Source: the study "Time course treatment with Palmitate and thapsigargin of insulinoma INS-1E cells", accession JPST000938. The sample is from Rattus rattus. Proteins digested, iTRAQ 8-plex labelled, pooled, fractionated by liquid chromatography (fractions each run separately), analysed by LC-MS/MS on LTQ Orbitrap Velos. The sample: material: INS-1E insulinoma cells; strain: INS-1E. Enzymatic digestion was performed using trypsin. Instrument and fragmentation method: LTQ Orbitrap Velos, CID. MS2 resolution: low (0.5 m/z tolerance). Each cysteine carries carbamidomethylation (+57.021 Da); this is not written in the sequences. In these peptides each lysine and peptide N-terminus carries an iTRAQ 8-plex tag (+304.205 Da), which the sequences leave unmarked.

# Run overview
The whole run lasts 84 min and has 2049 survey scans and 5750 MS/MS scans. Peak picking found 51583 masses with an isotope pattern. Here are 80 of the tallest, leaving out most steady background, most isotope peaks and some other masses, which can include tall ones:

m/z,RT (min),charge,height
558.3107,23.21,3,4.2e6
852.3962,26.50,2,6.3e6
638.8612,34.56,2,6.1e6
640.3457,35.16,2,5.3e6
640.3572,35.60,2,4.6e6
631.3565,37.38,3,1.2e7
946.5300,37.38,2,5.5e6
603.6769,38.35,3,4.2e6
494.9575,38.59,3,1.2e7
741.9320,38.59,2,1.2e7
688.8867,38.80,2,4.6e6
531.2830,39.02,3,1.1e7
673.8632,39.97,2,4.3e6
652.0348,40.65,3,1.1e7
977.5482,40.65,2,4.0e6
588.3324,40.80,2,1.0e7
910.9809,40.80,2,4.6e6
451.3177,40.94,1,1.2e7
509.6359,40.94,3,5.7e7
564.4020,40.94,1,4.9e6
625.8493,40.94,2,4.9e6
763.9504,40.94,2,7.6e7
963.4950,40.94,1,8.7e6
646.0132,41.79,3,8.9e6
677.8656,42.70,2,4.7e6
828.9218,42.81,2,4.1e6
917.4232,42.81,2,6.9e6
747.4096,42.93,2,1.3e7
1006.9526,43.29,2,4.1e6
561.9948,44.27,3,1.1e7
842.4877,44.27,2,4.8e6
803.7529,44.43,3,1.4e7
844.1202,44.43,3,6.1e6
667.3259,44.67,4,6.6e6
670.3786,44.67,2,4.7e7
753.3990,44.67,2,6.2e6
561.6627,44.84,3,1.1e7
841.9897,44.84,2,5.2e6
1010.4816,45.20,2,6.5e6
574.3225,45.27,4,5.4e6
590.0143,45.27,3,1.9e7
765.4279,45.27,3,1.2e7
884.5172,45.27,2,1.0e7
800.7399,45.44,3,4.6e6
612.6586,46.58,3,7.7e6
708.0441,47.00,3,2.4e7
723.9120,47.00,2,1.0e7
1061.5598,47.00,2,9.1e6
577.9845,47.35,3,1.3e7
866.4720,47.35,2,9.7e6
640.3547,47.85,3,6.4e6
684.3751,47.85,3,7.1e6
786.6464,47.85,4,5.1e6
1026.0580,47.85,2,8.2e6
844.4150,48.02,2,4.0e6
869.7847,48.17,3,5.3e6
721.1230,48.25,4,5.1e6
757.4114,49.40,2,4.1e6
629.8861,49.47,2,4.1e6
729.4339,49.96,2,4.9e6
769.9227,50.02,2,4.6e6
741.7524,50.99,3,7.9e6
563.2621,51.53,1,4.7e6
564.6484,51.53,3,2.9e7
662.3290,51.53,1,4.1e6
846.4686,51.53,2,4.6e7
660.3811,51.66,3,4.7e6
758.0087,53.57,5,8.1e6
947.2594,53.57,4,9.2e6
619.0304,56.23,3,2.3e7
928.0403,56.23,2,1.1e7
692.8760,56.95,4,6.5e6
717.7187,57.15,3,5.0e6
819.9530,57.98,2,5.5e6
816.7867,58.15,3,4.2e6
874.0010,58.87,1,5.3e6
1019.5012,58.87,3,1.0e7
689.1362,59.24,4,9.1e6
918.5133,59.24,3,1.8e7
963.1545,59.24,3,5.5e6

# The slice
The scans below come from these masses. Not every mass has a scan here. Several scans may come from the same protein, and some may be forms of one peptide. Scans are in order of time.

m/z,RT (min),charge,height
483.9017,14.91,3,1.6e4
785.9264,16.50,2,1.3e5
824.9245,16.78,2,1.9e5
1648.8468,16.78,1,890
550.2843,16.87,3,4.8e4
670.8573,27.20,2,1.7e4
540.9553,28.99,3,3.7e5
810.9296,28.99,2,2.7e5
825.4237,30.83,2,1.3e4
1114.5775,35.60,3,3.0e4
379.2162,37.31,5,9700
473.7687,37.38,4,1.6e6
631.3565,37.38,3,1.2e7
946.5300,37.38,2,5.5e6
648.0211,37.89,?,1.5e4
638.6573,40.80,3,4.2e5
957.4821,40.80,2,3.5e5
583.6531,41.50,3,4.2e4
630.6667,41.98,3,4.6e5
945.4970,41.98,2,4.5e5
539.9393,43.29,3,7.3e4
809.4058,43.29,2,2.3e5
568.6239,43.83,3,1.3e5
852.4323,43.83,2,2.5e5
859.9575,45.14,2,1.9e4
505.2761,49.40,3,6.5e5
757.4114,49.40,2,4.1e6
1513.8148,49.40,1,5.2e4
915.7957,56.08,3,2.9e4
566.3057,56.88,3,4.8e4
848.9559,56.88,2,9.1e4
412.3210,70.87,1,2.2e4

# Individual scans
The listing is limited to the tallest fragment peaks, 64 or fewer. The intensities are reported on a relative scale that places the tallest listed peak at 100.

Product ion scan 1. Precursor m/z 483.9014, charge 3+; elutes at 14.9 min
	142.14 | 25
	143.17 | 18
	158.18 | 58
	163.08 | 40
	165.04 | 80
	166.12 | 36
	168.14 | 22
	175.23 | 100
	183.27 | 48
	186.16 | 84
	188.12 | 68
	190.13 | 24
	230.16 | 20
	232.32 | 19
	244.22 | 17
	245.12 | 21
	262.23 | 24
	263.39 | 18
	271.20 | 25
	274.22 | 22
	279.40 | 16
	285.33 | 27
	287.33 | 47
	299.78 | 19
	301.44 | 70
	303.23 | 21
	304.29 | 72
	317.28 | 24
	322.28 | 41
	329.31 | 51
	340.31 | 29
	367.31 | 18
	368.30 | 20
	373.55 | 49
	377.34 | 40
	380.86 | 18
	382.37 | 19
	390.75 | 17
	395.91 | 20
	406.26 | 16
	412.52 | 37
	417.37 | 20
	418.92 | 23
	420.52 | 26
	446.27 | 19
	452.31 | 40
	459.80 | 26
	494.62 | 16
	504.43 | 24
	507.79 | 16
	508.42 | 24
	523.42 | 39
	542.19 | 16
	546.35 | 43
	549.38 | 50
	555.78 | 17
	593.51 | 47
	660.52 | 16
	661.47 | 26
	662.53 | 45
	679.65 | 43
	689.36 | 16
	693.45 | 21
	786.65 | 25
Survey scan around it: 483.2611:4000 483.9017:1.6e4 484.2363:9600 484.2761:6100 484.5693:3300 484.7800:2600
Match: not identified

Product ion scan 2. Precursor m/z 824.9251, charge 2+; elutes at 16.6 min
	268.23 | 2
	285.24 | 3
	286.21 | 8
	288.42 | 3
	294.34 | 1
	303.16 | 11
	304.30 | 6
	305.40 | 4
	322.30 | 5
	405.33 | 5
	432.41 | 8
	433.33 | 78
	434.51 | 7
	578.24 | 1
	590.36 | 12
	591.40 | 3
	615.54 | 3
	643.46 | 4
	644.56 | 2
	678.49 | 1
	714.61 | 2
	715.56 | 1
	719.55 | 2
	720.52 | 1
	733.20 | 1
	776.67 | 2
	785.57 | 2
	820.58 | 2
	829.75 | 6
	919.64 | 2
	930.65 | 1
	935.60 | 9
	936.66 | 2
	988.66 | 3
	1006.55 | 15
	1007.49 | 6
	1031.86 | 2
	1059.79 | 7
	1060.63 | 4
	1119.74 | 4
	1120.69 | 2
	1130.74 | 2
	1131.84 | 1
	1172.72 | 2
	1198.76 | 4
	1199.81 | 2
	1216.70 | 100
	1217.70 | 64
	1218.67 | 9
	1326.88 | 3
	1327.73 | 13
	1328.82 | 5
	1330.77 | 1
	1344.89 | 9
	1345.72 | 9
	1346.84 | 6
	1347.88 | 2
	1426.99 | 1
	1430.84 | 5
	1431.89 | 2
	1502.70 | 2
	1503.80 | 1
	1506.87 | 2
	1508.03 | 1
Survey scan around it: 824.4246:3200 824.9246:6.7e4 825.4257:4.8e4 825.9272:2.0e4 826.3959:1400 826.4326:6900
Match: QPIADTEASEQR, 0.99
Source protein: Nucleoporin NUP188 (Nup188, F1LRC6, Rattus norvegicus)
Annotation:
mz,ion
1216.70,y11
433.33,b1
1006.55,y9
590.36,y5
303.16,y2
935.60,y8
432.41,y3
286.21,y2-NH3
1059.79,b7
434.51,b1 iso1
1007.49,y9 iso1
829.75,b5
405.33,a1
643.46,b3
1198.76,y11-H2O
1119.74,y10
1060.63,b7 iso1
285.24,y2-H2O
615.54,a3
988.66,y9-H2O
591.40,y5 iso1
936.66,y8 iso1
1120.69,y10 iso1
1130.74,b8
644.56,b3 iso1
930.65,b6
1131.84,b8 iso1

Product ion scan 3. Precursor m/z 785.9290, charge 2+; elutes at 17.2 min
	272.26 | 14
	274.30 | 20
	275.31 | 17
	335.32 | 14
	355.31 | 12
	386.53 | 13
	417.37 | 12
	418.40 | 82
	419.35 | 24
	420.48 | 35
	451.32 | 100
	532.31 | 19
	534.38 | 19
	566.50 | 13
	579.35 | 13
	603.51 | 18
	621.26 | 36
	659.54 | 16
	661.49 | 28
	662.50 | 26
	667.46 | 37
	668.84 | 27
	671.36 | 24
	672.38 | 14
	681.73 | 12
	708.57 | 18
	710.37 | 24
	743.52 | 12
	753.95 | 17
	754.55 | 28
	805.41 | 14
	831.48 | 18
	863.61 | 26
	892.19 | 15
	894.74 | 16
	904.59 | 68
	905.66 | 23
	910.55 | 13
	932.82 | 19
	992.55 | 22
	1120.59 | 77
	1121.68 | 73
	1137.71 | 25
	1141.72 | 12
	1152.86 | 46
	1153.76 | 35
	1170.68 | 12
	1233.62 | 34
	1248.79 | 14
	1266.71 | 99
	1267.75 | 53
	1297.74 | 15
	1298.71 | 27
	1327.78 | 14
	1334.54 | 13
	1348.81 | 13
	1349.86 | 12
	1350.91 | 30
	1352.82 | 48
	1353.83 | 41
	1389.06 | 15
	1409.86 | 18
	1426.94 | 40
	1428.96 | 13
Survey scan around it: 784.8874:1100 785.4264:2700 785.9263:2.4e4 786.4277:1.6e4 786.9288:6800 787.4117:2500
Match: LNEQDTDK, 0.98
Source protein: Pleckstrin homology domain containing A6 (Plekha6, A0A8I6AI30, Rattus norvegicus)
Annotation:
mz,ion
451.32,y1
418.40,b1
1120.59,b7
904.59,b5
667.46,y3
661.49,b3
419.35,b1 iso1
905.66,b5 iso1
532.31,b2
910.55,y5
566.50,y2

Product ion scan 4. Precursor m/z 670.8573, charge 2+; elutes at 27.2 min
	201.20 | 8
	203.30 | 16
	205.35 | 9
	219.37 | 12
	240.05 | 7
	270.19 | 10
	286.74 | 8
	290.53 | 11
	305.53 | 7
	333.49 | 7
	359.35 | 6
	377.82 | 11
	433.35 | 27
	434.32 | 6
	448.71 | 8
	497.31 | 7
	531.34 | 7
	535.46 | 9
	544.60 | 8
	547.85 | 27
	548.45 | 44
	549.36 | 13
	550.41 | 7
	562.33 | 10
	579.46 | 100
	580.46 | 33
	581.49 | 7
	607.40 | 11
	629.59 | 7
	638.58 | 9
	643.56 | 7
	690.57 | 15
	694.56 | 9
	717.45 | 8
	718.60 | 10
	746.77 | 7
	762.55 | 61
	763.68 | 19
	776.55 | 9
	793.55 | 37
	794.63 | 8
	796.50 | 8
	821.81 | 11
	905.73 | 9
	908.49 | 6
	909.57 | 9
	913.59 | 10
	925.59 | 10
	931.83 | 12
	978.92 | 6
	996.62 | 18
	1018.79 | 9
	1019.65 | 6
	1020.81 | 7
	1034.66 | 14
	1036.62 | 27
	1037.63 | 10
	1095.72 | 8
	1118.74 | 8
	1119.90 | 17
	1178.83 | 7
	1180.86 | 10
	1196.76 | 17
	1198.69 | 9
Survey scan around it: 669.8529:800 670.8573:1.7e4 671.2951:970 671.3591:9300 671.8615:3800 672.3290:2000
Match: QTLDFAGER, 0.95
Source protein: RCG22515, isoform CRA_b (rCG_22515, A6IN96, Rattus norvegicus)
Annotation:
mz,ion
579.46,y5
762.55,b4
580.46,y5 iso1
433.35,b1
763.68,b4 iso1
290.53,y5++
562.33,y5-NH3
909.57,b5
694.56,y6
629.59,b3-H2O
1020.81,b7-NH3
908.49,y8
434.32,b1 iso1

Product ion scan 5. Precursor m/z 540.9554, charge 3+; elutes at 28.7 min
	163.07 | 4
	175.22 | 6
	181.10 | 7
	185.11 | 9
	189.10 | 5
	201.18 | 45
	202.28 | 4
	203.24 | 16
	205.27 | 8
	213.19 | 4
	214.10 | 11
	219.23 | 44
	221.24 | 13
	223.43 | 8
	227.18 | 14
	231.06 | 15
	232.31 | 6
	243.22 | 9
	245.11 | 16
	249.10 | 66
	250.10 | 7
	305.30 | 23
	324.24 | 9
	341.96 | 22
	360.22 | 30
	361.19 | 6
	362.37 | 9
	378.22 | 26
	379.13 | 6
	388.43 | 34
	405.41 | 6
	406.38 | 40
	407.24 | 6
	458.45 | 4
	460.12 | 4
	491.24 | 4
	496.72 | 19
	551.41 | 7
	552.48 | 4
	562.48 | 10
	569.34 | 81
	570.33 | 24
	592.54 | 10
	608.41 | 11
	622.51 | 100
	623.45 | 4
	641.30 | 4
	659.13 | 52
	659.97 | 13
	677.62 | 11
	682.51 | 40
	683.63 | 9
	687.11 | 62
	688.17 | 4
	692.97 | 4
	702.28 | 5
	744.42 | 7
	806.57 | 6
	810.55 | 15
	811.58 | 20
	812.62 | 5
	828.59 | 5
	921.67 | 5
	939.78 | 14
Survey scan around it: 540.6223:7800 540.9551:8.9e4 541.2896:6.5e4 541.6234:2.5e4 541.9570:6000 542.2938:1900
Match: TYIEKEDD, 0.99
Source protein: Nuclear speckle splicing regulatory protein 1 (Nsrp1, Q4FZU3, Rattus norvegicus)
Annotation:
mz,ion
622.51,b5++
569.34,b2
249.10,y2
687.11,b6++
682.51,b3
406.38,b1 or b4++
360.22,y3-H2O
378.22,y3
570.33,b2 iso1
341.96,b3++
811.58,b4
810.55,y4
608.41,y7++
683.63,b3 iso1
551.41,b2-H2O
744.42,b7++
361.19,y3-H2O iso1
379.13,y3 iso1
812.62,b4 iso1

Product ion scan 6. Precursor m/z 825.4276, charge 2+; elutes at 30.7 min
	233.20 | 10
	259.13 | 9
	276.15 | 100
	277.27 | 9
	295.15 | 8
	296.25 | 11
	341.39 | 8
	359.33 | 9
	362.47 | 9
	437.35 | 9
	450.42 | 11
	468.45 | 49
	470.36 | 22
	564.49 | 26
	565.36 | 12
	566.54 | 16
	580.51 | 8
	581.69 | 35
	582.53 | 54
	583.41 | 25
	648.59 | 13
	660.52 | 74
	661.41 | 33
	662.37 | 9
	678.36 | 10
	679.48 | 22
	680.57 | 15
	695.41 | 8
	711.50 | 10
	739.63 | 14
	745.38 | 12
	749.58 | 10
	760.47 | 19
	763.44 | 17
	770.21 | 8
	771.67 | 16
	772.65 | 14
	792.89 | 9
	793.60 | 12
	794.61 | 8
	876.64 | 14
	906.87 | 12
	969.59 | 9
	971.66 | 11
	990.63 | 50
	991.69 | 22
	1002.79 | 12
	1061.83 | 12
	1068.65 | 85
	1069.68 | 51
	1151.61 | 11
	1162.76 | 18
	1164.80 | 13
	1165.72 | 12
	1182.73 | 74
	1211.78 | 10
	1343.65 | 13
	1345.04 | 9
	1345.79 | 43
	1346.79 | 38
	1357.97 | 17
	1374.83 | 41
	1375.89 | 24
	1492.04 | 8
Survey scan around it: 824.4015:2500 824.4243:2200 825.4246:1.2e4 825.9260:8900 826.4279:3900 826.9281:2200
Match: YNPPVDATPDTR, 0.99
Source protein: DDB1- and CUL4-associated factor 11 (Dcaf11, Q5M9G8, Rattus norvegicus)
Annotation:
mz,ion
276.15,y2
1068.65,y10
660.52,y6
1182.73,y11
582.53,b2
1069.68,y10 iso1
990.63,b6
468.45,b1
1374.83,b10
661.41,y6 iso1
564.49,b2-H2O
583.41,b2 iso1
1375.89,b10 iso1
470.36,y4-H2O
991.69,b6 iso1
679.48,b3
1162.76,b8
1061.83,b7
971.66,y9

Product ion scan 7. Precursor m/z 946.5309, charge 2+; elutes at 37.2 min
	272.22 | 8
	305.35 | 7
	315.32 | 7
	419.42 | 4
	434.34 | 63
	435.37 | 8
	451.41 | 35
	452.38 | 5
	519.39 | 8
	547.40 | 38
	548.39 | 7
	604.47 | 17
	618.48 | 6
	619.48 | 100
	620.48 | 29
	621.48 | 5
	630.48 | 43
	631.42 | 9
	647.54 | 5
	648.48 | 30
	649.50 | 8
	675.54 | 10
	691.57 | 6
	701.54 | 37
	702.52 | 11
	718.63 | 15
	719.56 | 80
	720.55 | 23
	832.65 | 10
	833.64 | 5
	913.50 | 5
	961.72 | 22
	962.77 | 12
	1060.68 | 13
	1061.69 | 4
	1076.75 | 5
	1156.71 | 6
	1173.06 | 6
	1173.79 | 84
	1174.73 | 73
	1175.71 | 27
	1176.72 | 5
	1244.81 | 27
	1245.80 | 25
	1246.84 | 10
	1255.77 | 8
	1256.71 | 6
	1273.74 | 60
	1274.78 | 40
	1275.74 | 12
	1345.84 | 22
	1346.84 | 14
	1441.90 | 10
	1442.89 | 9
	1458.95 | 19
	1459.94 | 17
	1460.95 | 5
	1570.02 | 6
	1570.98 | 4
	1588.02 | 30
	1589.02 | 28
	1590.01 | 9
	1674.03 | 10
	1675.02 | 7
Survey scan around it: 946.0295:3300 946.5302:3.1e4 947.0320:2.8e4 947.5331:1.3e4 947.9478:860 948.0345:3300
Match: ELTAPDENVPAK, 0.99
Source protein: DNA topoisomerase 1 (Top1, Q9WUL0, Rattus norvegicus)
Annotation:
mz,ion
619.48,y3
1173.79,y8
719.56,b4
434.34,b1
1273.74,b9
630.48,b3-H2O
1274.78,b9 iso1
547.40,b2
701.54,b4-H2O
451.41,y1
648.48,b3
1244.81,y9
1245.80,y9 iso1
720.55,b4 iso1
961.72,y6
1345.84,y10
1458.95,y11
1459.94,y11 iso1
718.63,y4
1346.84,y10 iso1
1060.68,b7
962.77,y6 iso1
702.52,b4-H2O iso1
832.65,y5
1441.90,b11
1442.89,b11 iso1
631.42,b3-H2O iso1
519.39,a2
435.37,b1 iso1
1255.77,b9-H2O
649.50,b3 iso1
548.39,b2 iso1
691.57,a4
913.50,b6-H2O
1076.75,y7
452.38,y1 iso1
833.64,y5 iso1
1061.69,b7 iso1

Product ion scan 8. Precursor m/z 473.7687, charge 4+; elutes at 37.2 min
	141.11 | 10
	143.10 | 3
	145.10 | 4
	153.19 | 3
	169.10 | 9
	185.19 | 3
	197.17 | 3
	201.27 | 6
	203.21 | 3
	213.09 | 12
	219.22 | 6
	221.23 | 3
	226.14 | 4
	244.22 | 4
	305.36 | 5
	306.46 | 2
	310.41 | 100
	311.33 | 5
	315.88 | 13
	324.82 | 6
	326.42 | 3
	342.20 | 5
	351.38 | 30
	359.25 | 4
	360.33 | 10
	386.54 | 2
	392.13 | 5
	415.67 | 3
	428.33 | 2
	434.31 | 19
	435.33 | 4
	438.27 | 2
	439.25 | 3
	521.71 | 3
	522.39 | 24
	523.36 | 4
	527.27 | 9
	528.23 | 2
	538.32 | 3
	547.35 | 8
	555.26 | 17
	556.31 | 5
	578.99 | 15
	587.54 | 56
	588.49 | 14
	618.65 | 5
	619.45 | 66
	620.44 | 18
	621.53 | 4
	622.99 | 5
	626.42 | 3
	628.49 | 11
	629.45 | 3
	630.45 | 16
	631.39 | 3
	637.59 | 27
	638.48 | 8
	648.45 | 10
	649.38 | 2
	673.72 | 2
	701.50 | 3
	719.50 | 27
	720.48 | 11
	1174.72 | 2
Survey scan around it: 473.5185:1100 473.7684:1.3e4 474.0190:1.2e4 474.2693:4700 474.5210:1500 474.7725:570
Same neutral mass as scan 7, in a different charge state and at about the same time. Shared peaks include that scan's b1, b2, b3, b4 and y3.
Match: ELTAPDENVPAK, 0.99
Source protein: DNA topoisomerase 1 (Top1, Q9WUL0, Rattus norvegicus)
Annotation:
mz,ion
310.41,y3++
619.45,y3
587.54,y8++
637.59,b9++
719.50,b4
522.39,y2
434.31,b1
630.45,b3-H2O
578.99,b8-H2O++ or y8-NH3++
628.49,b9-H2O++
720.48,b4 iso1
648.45,b3
547.35,b2
622.99,y9++
435.33,b1 iso1
523.36,y2 iso1
631.39,b3-H2O iso1
1174.72,b8
649.38,b3 iso1

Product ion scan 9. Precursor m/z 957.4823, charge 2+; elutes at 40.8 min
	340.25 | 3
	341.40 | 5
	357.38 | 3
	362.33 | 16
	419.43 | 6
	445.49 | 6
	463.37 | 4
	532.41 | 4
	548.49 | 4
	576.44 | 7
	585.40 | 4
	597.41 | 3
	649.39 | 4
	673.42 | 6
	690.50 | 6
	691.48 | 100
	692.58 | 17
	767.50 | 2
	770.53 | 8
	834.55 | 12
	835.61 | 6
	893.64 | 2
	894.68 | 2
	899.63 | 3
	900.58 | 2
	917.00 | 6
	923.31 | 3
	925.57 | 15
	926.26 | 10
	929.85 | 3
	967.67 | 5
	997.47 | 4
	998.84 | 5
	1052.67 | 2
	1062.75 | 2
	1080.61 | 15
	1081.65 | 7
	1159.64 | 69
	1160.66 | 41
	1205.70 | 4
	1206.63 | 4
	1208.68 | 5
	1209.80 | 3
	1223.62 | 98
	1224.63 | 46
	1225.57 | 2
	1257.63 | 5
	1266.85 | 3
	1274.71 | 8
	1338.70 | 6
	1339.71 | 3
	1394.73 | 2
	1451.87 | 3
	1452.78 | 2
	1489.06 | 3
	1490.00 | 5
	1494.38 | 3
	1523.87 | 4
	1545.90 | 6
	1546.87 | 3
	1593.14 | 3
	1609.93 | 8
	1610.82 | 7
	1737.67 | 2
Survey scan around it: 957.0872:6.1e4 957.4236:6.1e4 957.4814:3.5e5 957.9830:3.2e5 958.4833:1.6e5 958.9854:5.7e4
Match: GTLDPYEGQEVM[+15.9949]VR, 0.95
Source protein: Platelet-activating factor acetylhydrolase 2, cytoplasmic (Pafah2, P83006, Rattus norvegicus)
Annotation:
mz,ion
691.48,b4
1223.62,y10
1224.63,y10 iso1
692.58,b4 iso1
362.33,b1
1080.61,b7
834.55,y7
770.53,b5-H2O
1081.65,b7 iso1
576.44,b3
445.49,b2-H2O
835.61,y7 iso1
1338.70,y11
673.42,b4-H2O
1205.70,y10-H2O
463.37,b2
548.49,a3
649.39,y5
1451.87,y12
1339.71,y11 iso1
1062.75,b7-H2O
1052.67,a7
1452.78,y12 iso1
1394.73,b10

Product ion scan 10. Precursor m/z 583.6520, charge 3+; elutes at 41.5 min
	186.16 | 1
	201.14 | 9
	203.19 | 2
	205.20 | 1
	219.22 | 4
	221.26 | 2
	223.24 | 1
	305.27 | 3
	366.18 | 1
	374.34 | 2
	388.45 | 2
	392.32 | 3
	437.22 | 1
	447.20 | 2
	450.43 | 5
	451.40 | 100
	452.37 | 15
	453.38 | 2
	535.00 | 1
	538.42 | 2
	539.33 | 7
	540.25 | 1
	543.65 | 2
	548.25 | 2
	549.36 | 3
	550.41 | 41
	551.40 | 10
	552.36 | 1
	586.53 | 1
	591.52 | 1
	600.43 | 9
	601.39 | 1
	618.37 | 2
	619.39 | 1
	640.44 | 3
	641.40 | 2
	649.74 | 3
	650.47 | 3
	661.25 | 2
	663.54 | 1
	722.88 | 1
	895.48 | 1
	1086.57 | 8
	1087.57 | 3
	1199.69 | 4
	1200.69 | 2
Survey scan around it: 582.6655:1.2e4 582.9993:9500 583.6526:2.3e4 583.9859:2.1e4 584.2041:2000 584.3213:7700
Match: SFTSEDDLVK, 0.99
Source protein: AP-3 complex subunit beta (Ap3b1, A0ABK0LIE5, Rattus norvegicus)
Annotation:
mz,ion
451.40,y1
550.41,y2
452.37,y1 iso1
551.40,y2 iso1
600.43,b8++
1086.57,b7
539.33,b2
1199.69,b8
1087.57,b7 iso1
392.32,b1
640.44,b3
1200.69,b8 iso1
540.25,b2 iso1

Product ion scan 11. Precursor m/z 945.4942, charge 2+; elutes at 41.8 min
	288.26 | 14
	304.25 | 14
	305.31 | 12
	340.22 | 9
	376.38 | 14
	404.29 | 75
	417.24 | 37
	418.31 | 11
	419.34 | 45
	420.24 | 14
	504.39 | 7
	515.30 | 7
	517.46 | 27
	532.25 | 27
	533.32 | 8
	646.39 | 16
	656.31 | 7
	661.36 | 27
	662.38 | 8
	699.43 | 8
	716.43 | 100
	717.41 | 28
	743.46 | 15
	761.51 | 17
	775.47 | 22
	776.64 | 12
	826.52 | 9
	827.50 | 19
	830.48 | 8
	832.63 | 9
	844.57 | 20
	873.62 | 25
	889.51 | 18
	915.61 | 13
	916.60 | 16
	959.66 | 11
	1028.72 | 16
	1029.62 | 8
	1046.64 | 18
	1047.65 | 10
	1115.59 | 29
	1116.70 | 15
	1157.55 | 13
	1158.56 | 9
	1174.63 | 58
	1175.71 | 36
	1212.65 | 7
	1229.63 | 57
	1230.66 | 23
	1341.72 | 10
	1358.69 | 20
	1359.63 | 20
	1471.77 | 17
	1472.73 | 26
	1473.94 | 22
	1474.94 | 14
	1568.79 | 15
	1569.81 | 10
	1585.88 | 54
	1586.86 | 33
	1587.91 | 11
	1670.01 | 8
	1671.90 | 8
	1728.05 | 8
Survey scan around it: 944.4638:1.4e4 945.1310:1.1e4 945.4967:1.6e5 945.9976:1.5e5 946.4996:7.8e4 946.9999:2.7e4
Match: NLENGTLQPSDLER, 0.99
Source protein: Serine/threonine-protein kinase 24 (Stk24, B0LT89, Rattus norvegicus)
Annotation:
mz,ion
716.43,y6
1174.63,b8
1229.63,y11
419.34,b1
417.24,y3
1175.71,b8 iso1
1115.59,y10
717.41,y6 iso1
661.36,b3
532.25,y4 or b2
1230.66,y11 iso1
775.47,b4
1358.69,y12
1359.63,y12 iso1
844.57,y7
827.50,y7-NH3
1046.64,b7
1471.77,y13
916.60,b6-NH3
1568.79,b12-H2O
1116.70,y10 iso1
304.25,y2
420.24,b1 iso1
915.61,b6-H2O
1157.55,b8-NH3
776.64,b4 iso1
418.31,y3 iso1
1047.65,b7 iso1
1341.72,b10-NH3
826.52,y7-H2O
1158.56,b8-NH3 iso1
662.38,b3 iso1
699.43,y6-NH3
504.39,a2
1212.65,y11-NH3

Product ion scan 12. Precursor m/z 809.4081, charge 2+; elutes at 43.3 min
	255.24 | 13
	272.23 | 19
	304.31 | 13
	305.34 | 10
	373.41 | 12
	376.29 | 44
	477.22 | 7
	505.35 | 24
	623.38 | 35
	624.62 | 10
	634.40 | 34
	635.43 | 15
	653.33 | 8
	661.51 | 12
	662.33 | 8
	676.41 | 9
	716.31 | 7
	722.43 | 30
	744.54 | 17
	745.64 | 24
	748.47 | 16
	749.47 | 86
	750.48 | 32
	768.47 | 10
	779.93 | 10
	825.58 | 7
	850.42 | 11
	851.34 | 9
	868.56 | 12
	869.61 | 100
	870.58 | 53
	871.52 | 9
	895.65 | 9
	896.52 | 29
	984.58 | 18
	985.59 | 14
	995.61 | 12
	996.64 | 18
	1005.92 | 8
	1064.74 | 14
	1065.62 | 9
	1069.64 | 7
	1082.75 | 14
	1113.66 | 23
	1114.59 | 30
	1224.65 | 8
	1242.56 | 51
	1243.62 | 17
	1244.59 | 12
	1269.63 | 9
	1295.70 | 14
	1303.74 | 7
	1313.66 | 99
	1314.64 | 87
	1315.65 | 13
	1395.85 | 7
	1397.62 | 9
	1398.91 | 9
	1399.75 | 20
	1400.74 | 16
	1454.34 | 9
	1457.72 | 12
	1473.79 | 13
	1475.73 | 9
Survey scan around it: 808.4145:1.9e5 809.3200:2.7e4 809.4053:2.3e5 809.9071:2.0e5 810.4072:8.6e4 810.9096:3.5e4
Match: AEEDFVSYTPR, 0.99
Source protein: Paladin (Pald1, D3ZCT5, Rattus norvegicus)
Annotation:
mz,ion
869.61,y7
749.47,b4
870.58,y7 iso1
1242.56,y10
376.29,b1
623.38,y5
634.40,b3
750.48,b4 iso1
722.43,y6
896.52,b5
505.35,b2
1113.66,y9
272.23,y2
984.58,y8
1243.62,y10 iso1
635.43,b3 iso1
985.59,y8 iso1
255.24,y2-NH3
995.61,b6
373.41,y3
1224.65,y10-H2O
477.22,a2

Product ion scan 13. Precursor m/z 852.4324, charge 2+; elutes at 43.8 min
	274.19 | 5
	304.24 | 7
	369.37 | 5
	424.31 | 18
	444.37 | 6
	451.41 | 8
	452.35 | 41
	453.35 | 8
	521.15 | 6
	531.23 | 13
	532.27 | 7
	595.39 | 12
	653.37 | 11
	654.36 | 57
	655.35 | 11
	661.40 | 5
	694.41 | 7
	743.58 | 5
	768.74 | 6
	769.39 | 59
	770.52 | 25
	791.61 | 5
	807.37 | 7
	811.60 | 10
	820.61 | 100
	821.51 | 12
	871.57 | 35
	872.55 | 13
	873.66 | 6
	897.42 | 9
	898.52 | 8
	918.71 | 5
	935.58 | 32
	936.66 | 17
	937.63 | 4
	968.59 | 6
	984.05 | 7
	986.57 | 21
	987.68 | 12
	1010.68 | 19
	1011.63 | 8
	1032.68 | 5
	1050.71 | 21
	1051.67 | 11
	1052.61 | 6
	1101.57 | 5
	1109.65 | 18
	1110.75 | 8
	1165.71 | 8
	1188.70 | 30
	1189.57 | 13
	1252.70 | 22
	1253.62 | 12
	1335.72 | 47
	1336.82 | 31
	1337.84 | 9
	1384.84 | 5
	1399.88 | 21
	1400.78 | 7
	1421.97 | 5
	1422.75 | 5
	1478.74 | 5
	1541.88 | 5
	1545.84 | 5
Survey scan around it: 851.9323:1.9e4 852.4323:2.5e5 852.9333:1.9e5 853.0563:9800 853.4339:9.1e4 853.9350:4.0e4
Match: FSDDQLVSM[+15.9949]SVR, 0.99
Source protein: Transcription factor MafA (Mafa, D3ZNT6, Rattus norvegicus) (or a close relative)
Annotation:
mz,ion
769.39,b4
654.36,b3
452.35,b1
935.58,y8
770.52,b4 iso1
1252.70,y11
1050.71,y9
1010.68,b6
1109.65,b7
424.31,a1
936.66,y8 iso1
1253.62,y11 iso1
595.39,y5
1051.67,y9 iso1
655.35,b3 iso1
897.42,b5
453.35,b1 iso1
1165.71,y10
1110.75,b7 iso1
1011.63,b6 iso1
694.41,y6
807.37,y7
1032.68,y9-H2O
274.19,y2

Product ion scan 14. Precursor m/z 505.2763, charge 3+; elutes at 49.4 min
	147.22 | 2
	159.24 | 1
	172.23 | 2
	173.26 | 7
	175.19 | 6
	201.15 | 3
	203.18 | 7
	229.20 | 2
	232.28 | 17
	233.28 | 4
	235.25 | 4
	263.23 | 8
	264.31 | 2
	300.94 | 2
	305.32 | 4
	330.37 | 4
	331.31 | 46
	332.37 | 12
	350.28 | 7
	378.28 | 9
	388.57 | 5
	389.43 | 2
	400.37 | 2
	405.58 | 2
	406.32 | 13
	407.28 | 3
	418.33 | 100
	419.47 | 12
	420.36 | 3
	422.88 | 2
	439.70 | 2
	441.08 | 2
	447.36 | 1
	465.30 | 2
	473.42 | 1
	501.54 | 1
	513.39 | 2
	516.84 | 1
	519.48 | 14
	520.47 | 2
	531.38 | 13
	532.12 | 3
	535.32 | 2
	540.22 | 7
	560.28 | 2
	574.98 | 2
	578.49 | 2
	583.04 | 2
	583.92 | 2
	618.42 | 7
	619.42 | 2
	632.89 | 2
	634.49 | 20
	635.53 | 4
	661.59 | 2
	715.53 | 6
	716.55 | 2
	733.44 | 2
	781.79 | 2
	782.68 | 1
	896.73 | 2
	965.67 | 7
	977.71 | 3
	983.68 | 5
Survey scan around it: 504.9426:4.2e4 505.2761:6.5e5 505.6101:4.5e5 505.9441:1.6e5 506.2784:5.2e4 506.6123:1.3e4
Match: TIDFDSLSVGR, 0.99
Source protein: Dihydropyrimidinase-related protein 2 (Dpysl2, A0A8I6ANE0, Rattus norvegicus)
Annotation:
mz,ion
418.33,y4
331.31,y3
634.49,b3
232.28,y2
519.48,b2
406.32,b1
531.38,y5
419.47,y4 iso1
378.28,a1
965.67,b6-H2O
618.42,y6
175.19,y1
983.68,b6
635.53,b3 iso1
407.28,b1 iso1
733.44,y7
632.89,b9-H2O++
520.47,b2 iso1
619.42,y6 iso1

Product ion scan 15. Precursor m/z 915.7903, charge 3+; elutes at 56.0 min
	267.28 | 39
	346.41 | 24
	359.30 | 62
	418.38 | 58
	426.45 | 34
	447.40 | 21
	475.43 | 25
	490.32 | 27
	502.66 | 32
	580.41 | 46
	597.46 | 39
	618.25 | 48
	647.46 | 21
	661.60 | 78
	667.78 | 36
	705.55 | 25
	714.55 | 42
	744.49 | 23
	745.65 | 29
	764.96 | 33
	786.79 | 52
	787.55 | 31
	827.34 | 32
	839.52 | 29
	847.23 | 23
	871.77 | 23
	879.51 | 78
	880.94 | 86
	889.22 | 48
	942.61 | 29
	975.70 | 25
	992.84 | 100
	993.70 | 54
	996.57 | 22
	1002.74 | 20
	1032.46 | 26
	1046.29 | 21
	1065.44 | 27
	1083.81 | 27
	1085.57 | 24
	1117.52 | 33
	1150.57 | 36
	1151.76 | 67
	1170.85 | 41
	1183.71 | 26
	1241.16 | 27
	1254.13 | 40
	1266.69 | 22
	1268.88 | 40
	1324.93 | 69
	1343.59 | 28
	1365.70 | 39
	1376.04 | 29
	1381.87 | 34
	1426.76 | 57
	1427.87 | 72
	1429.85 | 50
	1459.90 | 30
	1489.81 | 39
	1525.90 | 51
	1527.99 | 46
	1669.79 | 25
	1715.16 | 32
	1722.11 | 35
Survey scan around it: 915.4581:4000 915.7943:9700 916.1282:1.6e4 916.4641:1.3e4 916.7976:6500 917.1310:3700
Match: unidentified

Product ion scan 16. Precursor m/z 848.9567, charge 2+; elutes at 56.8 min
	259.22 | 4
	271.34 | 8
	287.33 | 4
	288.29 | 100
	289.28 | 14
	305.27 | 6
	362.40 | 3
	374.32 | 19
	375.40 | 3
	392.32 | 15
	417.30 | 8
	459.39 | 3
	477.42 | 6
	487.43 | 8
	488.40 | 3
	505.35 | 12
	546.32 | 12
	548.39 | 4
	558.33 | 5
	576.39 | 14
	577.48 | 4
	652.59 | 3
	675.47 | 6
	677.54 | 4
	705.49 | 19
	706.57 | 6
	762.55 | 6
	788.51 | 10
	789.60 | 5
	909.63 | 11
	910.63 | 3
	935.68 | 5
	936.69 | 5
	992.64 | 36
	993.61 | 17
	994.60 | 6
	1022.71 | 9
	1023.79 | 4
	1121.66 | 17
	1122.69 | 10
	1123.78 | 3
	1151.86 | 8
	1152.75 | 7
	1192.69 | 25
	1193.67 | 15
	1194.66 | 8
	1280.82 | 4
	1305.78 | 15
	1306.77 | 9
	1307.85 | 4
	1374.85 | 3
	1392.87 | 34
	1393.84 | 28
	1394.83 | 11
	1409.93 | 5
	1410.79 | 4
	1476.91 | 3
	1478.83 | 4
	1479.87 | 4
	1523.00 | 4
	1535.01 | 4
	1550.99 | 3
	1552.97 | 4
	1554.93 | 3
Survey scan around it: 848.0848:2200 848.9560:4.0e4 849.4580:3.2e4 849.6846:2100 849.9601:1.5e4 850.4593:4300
Match: SLAEGFLEEELR, 0.99
Source protein: Single-strand selective monofunctional uracil-DNA glycosylase (Smug1, Q811Q1, Rattus norvegicus)
Annotation:
mz,ion
288.29,y2
992.64,y8
1192.69,y10
705.49,b4
993.61,y8 iso1
1121.66,y9
392.32,b1
1193.67,y10 iso1
1305.78,y11
576.39,b3
546.32,y4
505.35,b2
909.63,b6
788.51,y6
1122.69,y9 iso1
1306.77,y11 iso1
1022.71,b7
487.43,b2-H2O
1151.86,b8
271.34,y2-NH3
417.30,y3
1152.75,b8 iso1
477.42,a2
762.55,b5
706.57,b4 iso1
675.47,y5
789.60,y6 iso1
1409.93,b10
558.33,b3-H2O
935.68,y7
577.48,b3 iso1
1280.82,b9
1410.79,b10 iso1
548.39,a3
677.54,a4
1523.00,b11
1023.79,b7 iso1
910.63,b6 iso1
488.40,b2-H2O iso1

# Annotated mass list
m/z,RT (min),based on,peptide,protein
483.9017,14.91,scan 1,unlabelled,-
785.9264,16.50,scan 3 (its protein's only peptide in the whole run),LNEQDTDK,Plekha6 (rests on one peptide)
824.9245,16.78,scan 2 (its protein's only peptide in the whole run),QPIADTEASEQR,Nup188 (rests on one peptide)
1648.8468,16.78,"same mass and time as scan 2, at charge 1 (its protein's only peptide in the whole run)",QPIADTEASEQR,Nup188 (rests on one peptide)
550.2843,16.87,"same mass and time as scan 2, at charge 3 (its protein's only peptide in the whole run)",QPIADTEASEQR,Nup188 (rests on one peptide)
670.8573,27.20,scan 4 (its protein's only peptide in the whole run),QTLDFAGER,"RCG22515, isoform CRA_b (A6IN96) (rests on one peptide)"
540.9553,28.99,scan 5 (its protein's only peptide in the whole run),TYIEKEDD,Nsrp1 (rests on one peptide)
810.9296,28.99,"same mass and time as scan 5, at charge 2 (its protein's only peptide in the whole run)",TYIEKEDD,Nsrp1 (rests on one peptide)
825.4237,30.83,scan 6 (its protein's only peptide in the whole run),YNPPVDATPDTR,Dcaf11 (rests on one peptide)
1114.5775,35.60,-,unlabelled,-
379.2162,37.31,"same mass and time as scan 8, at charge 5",ELTAPDENVPAK,Top1
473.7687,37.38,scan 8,ELTAPDENVPAK,Top1
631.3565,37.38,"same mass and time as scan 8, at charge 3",ELTAPDENVPAK,Top1
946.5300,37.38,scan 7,ELTAPDENVPAK,Top1
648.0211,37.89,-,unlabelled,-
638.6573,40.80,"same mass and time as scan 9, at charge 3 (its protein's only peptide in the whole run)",GTLDPYEGQEVM[+15.9949]VR,Pafah2 (rests on one peptide)
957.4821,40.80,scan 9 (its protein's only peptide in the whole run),GTLDPYEGQEVM[+15.9949]VR,Pafah2 (rests on one peptide)
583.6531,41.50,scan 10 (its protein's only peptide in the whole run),SFTSEDDLVK,Ap3b1 (rests on one peptide)
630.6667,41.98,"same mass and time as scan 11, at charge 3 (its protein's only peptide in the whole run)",NLENGTLQPSDLER,Stk24 (rests on one peptide)
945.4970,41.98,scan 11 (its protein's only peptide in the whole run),NLENGTLQPSDLER,Stk24 (rests on one peptide)
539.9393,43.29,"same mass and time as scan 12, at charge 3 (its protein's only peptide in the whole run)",AEEDFVSYTPR,Pald1 (rests on one peptide)
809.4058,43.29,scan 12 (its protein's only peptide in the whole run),AEEDFVSYTPR,Pald1 (rests on one peptide)
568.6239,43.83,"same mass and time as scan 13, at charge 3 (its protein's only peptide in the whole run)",FSDDQLVSM[+15.9949]SVR,Mafa (or a close relative) (rests on one peptide)
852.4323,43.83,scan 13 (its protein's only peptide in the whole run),FSDDQLVSM[+15.9949]SVR,Mafa (or a close relative) (rests on one peptide)
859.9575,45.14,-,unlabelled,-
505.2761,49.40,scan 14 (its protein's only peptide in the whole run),TIDFDSLSVGR,Dpysl2 (rests on one peptide)
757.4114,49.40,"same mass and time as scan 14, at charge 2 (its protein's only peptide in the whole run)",TIDFDSLSVGR,Dpysl2 (rests on one peptide)
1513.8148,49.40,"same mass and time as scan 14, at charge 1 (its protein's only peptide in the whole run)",TIDFDSLSVGR,Dpysl2 (rests on one peptide)
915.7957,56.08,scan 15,unlabelled,-
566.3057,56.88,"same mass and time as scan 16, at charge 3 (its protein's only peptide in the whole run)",SLAEGFLEEELR,Smug1 (rests on one peptide)
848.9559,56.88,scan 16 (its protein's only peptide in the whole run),SLAEGFLEEELR,Smug1 (rests on one peptide)
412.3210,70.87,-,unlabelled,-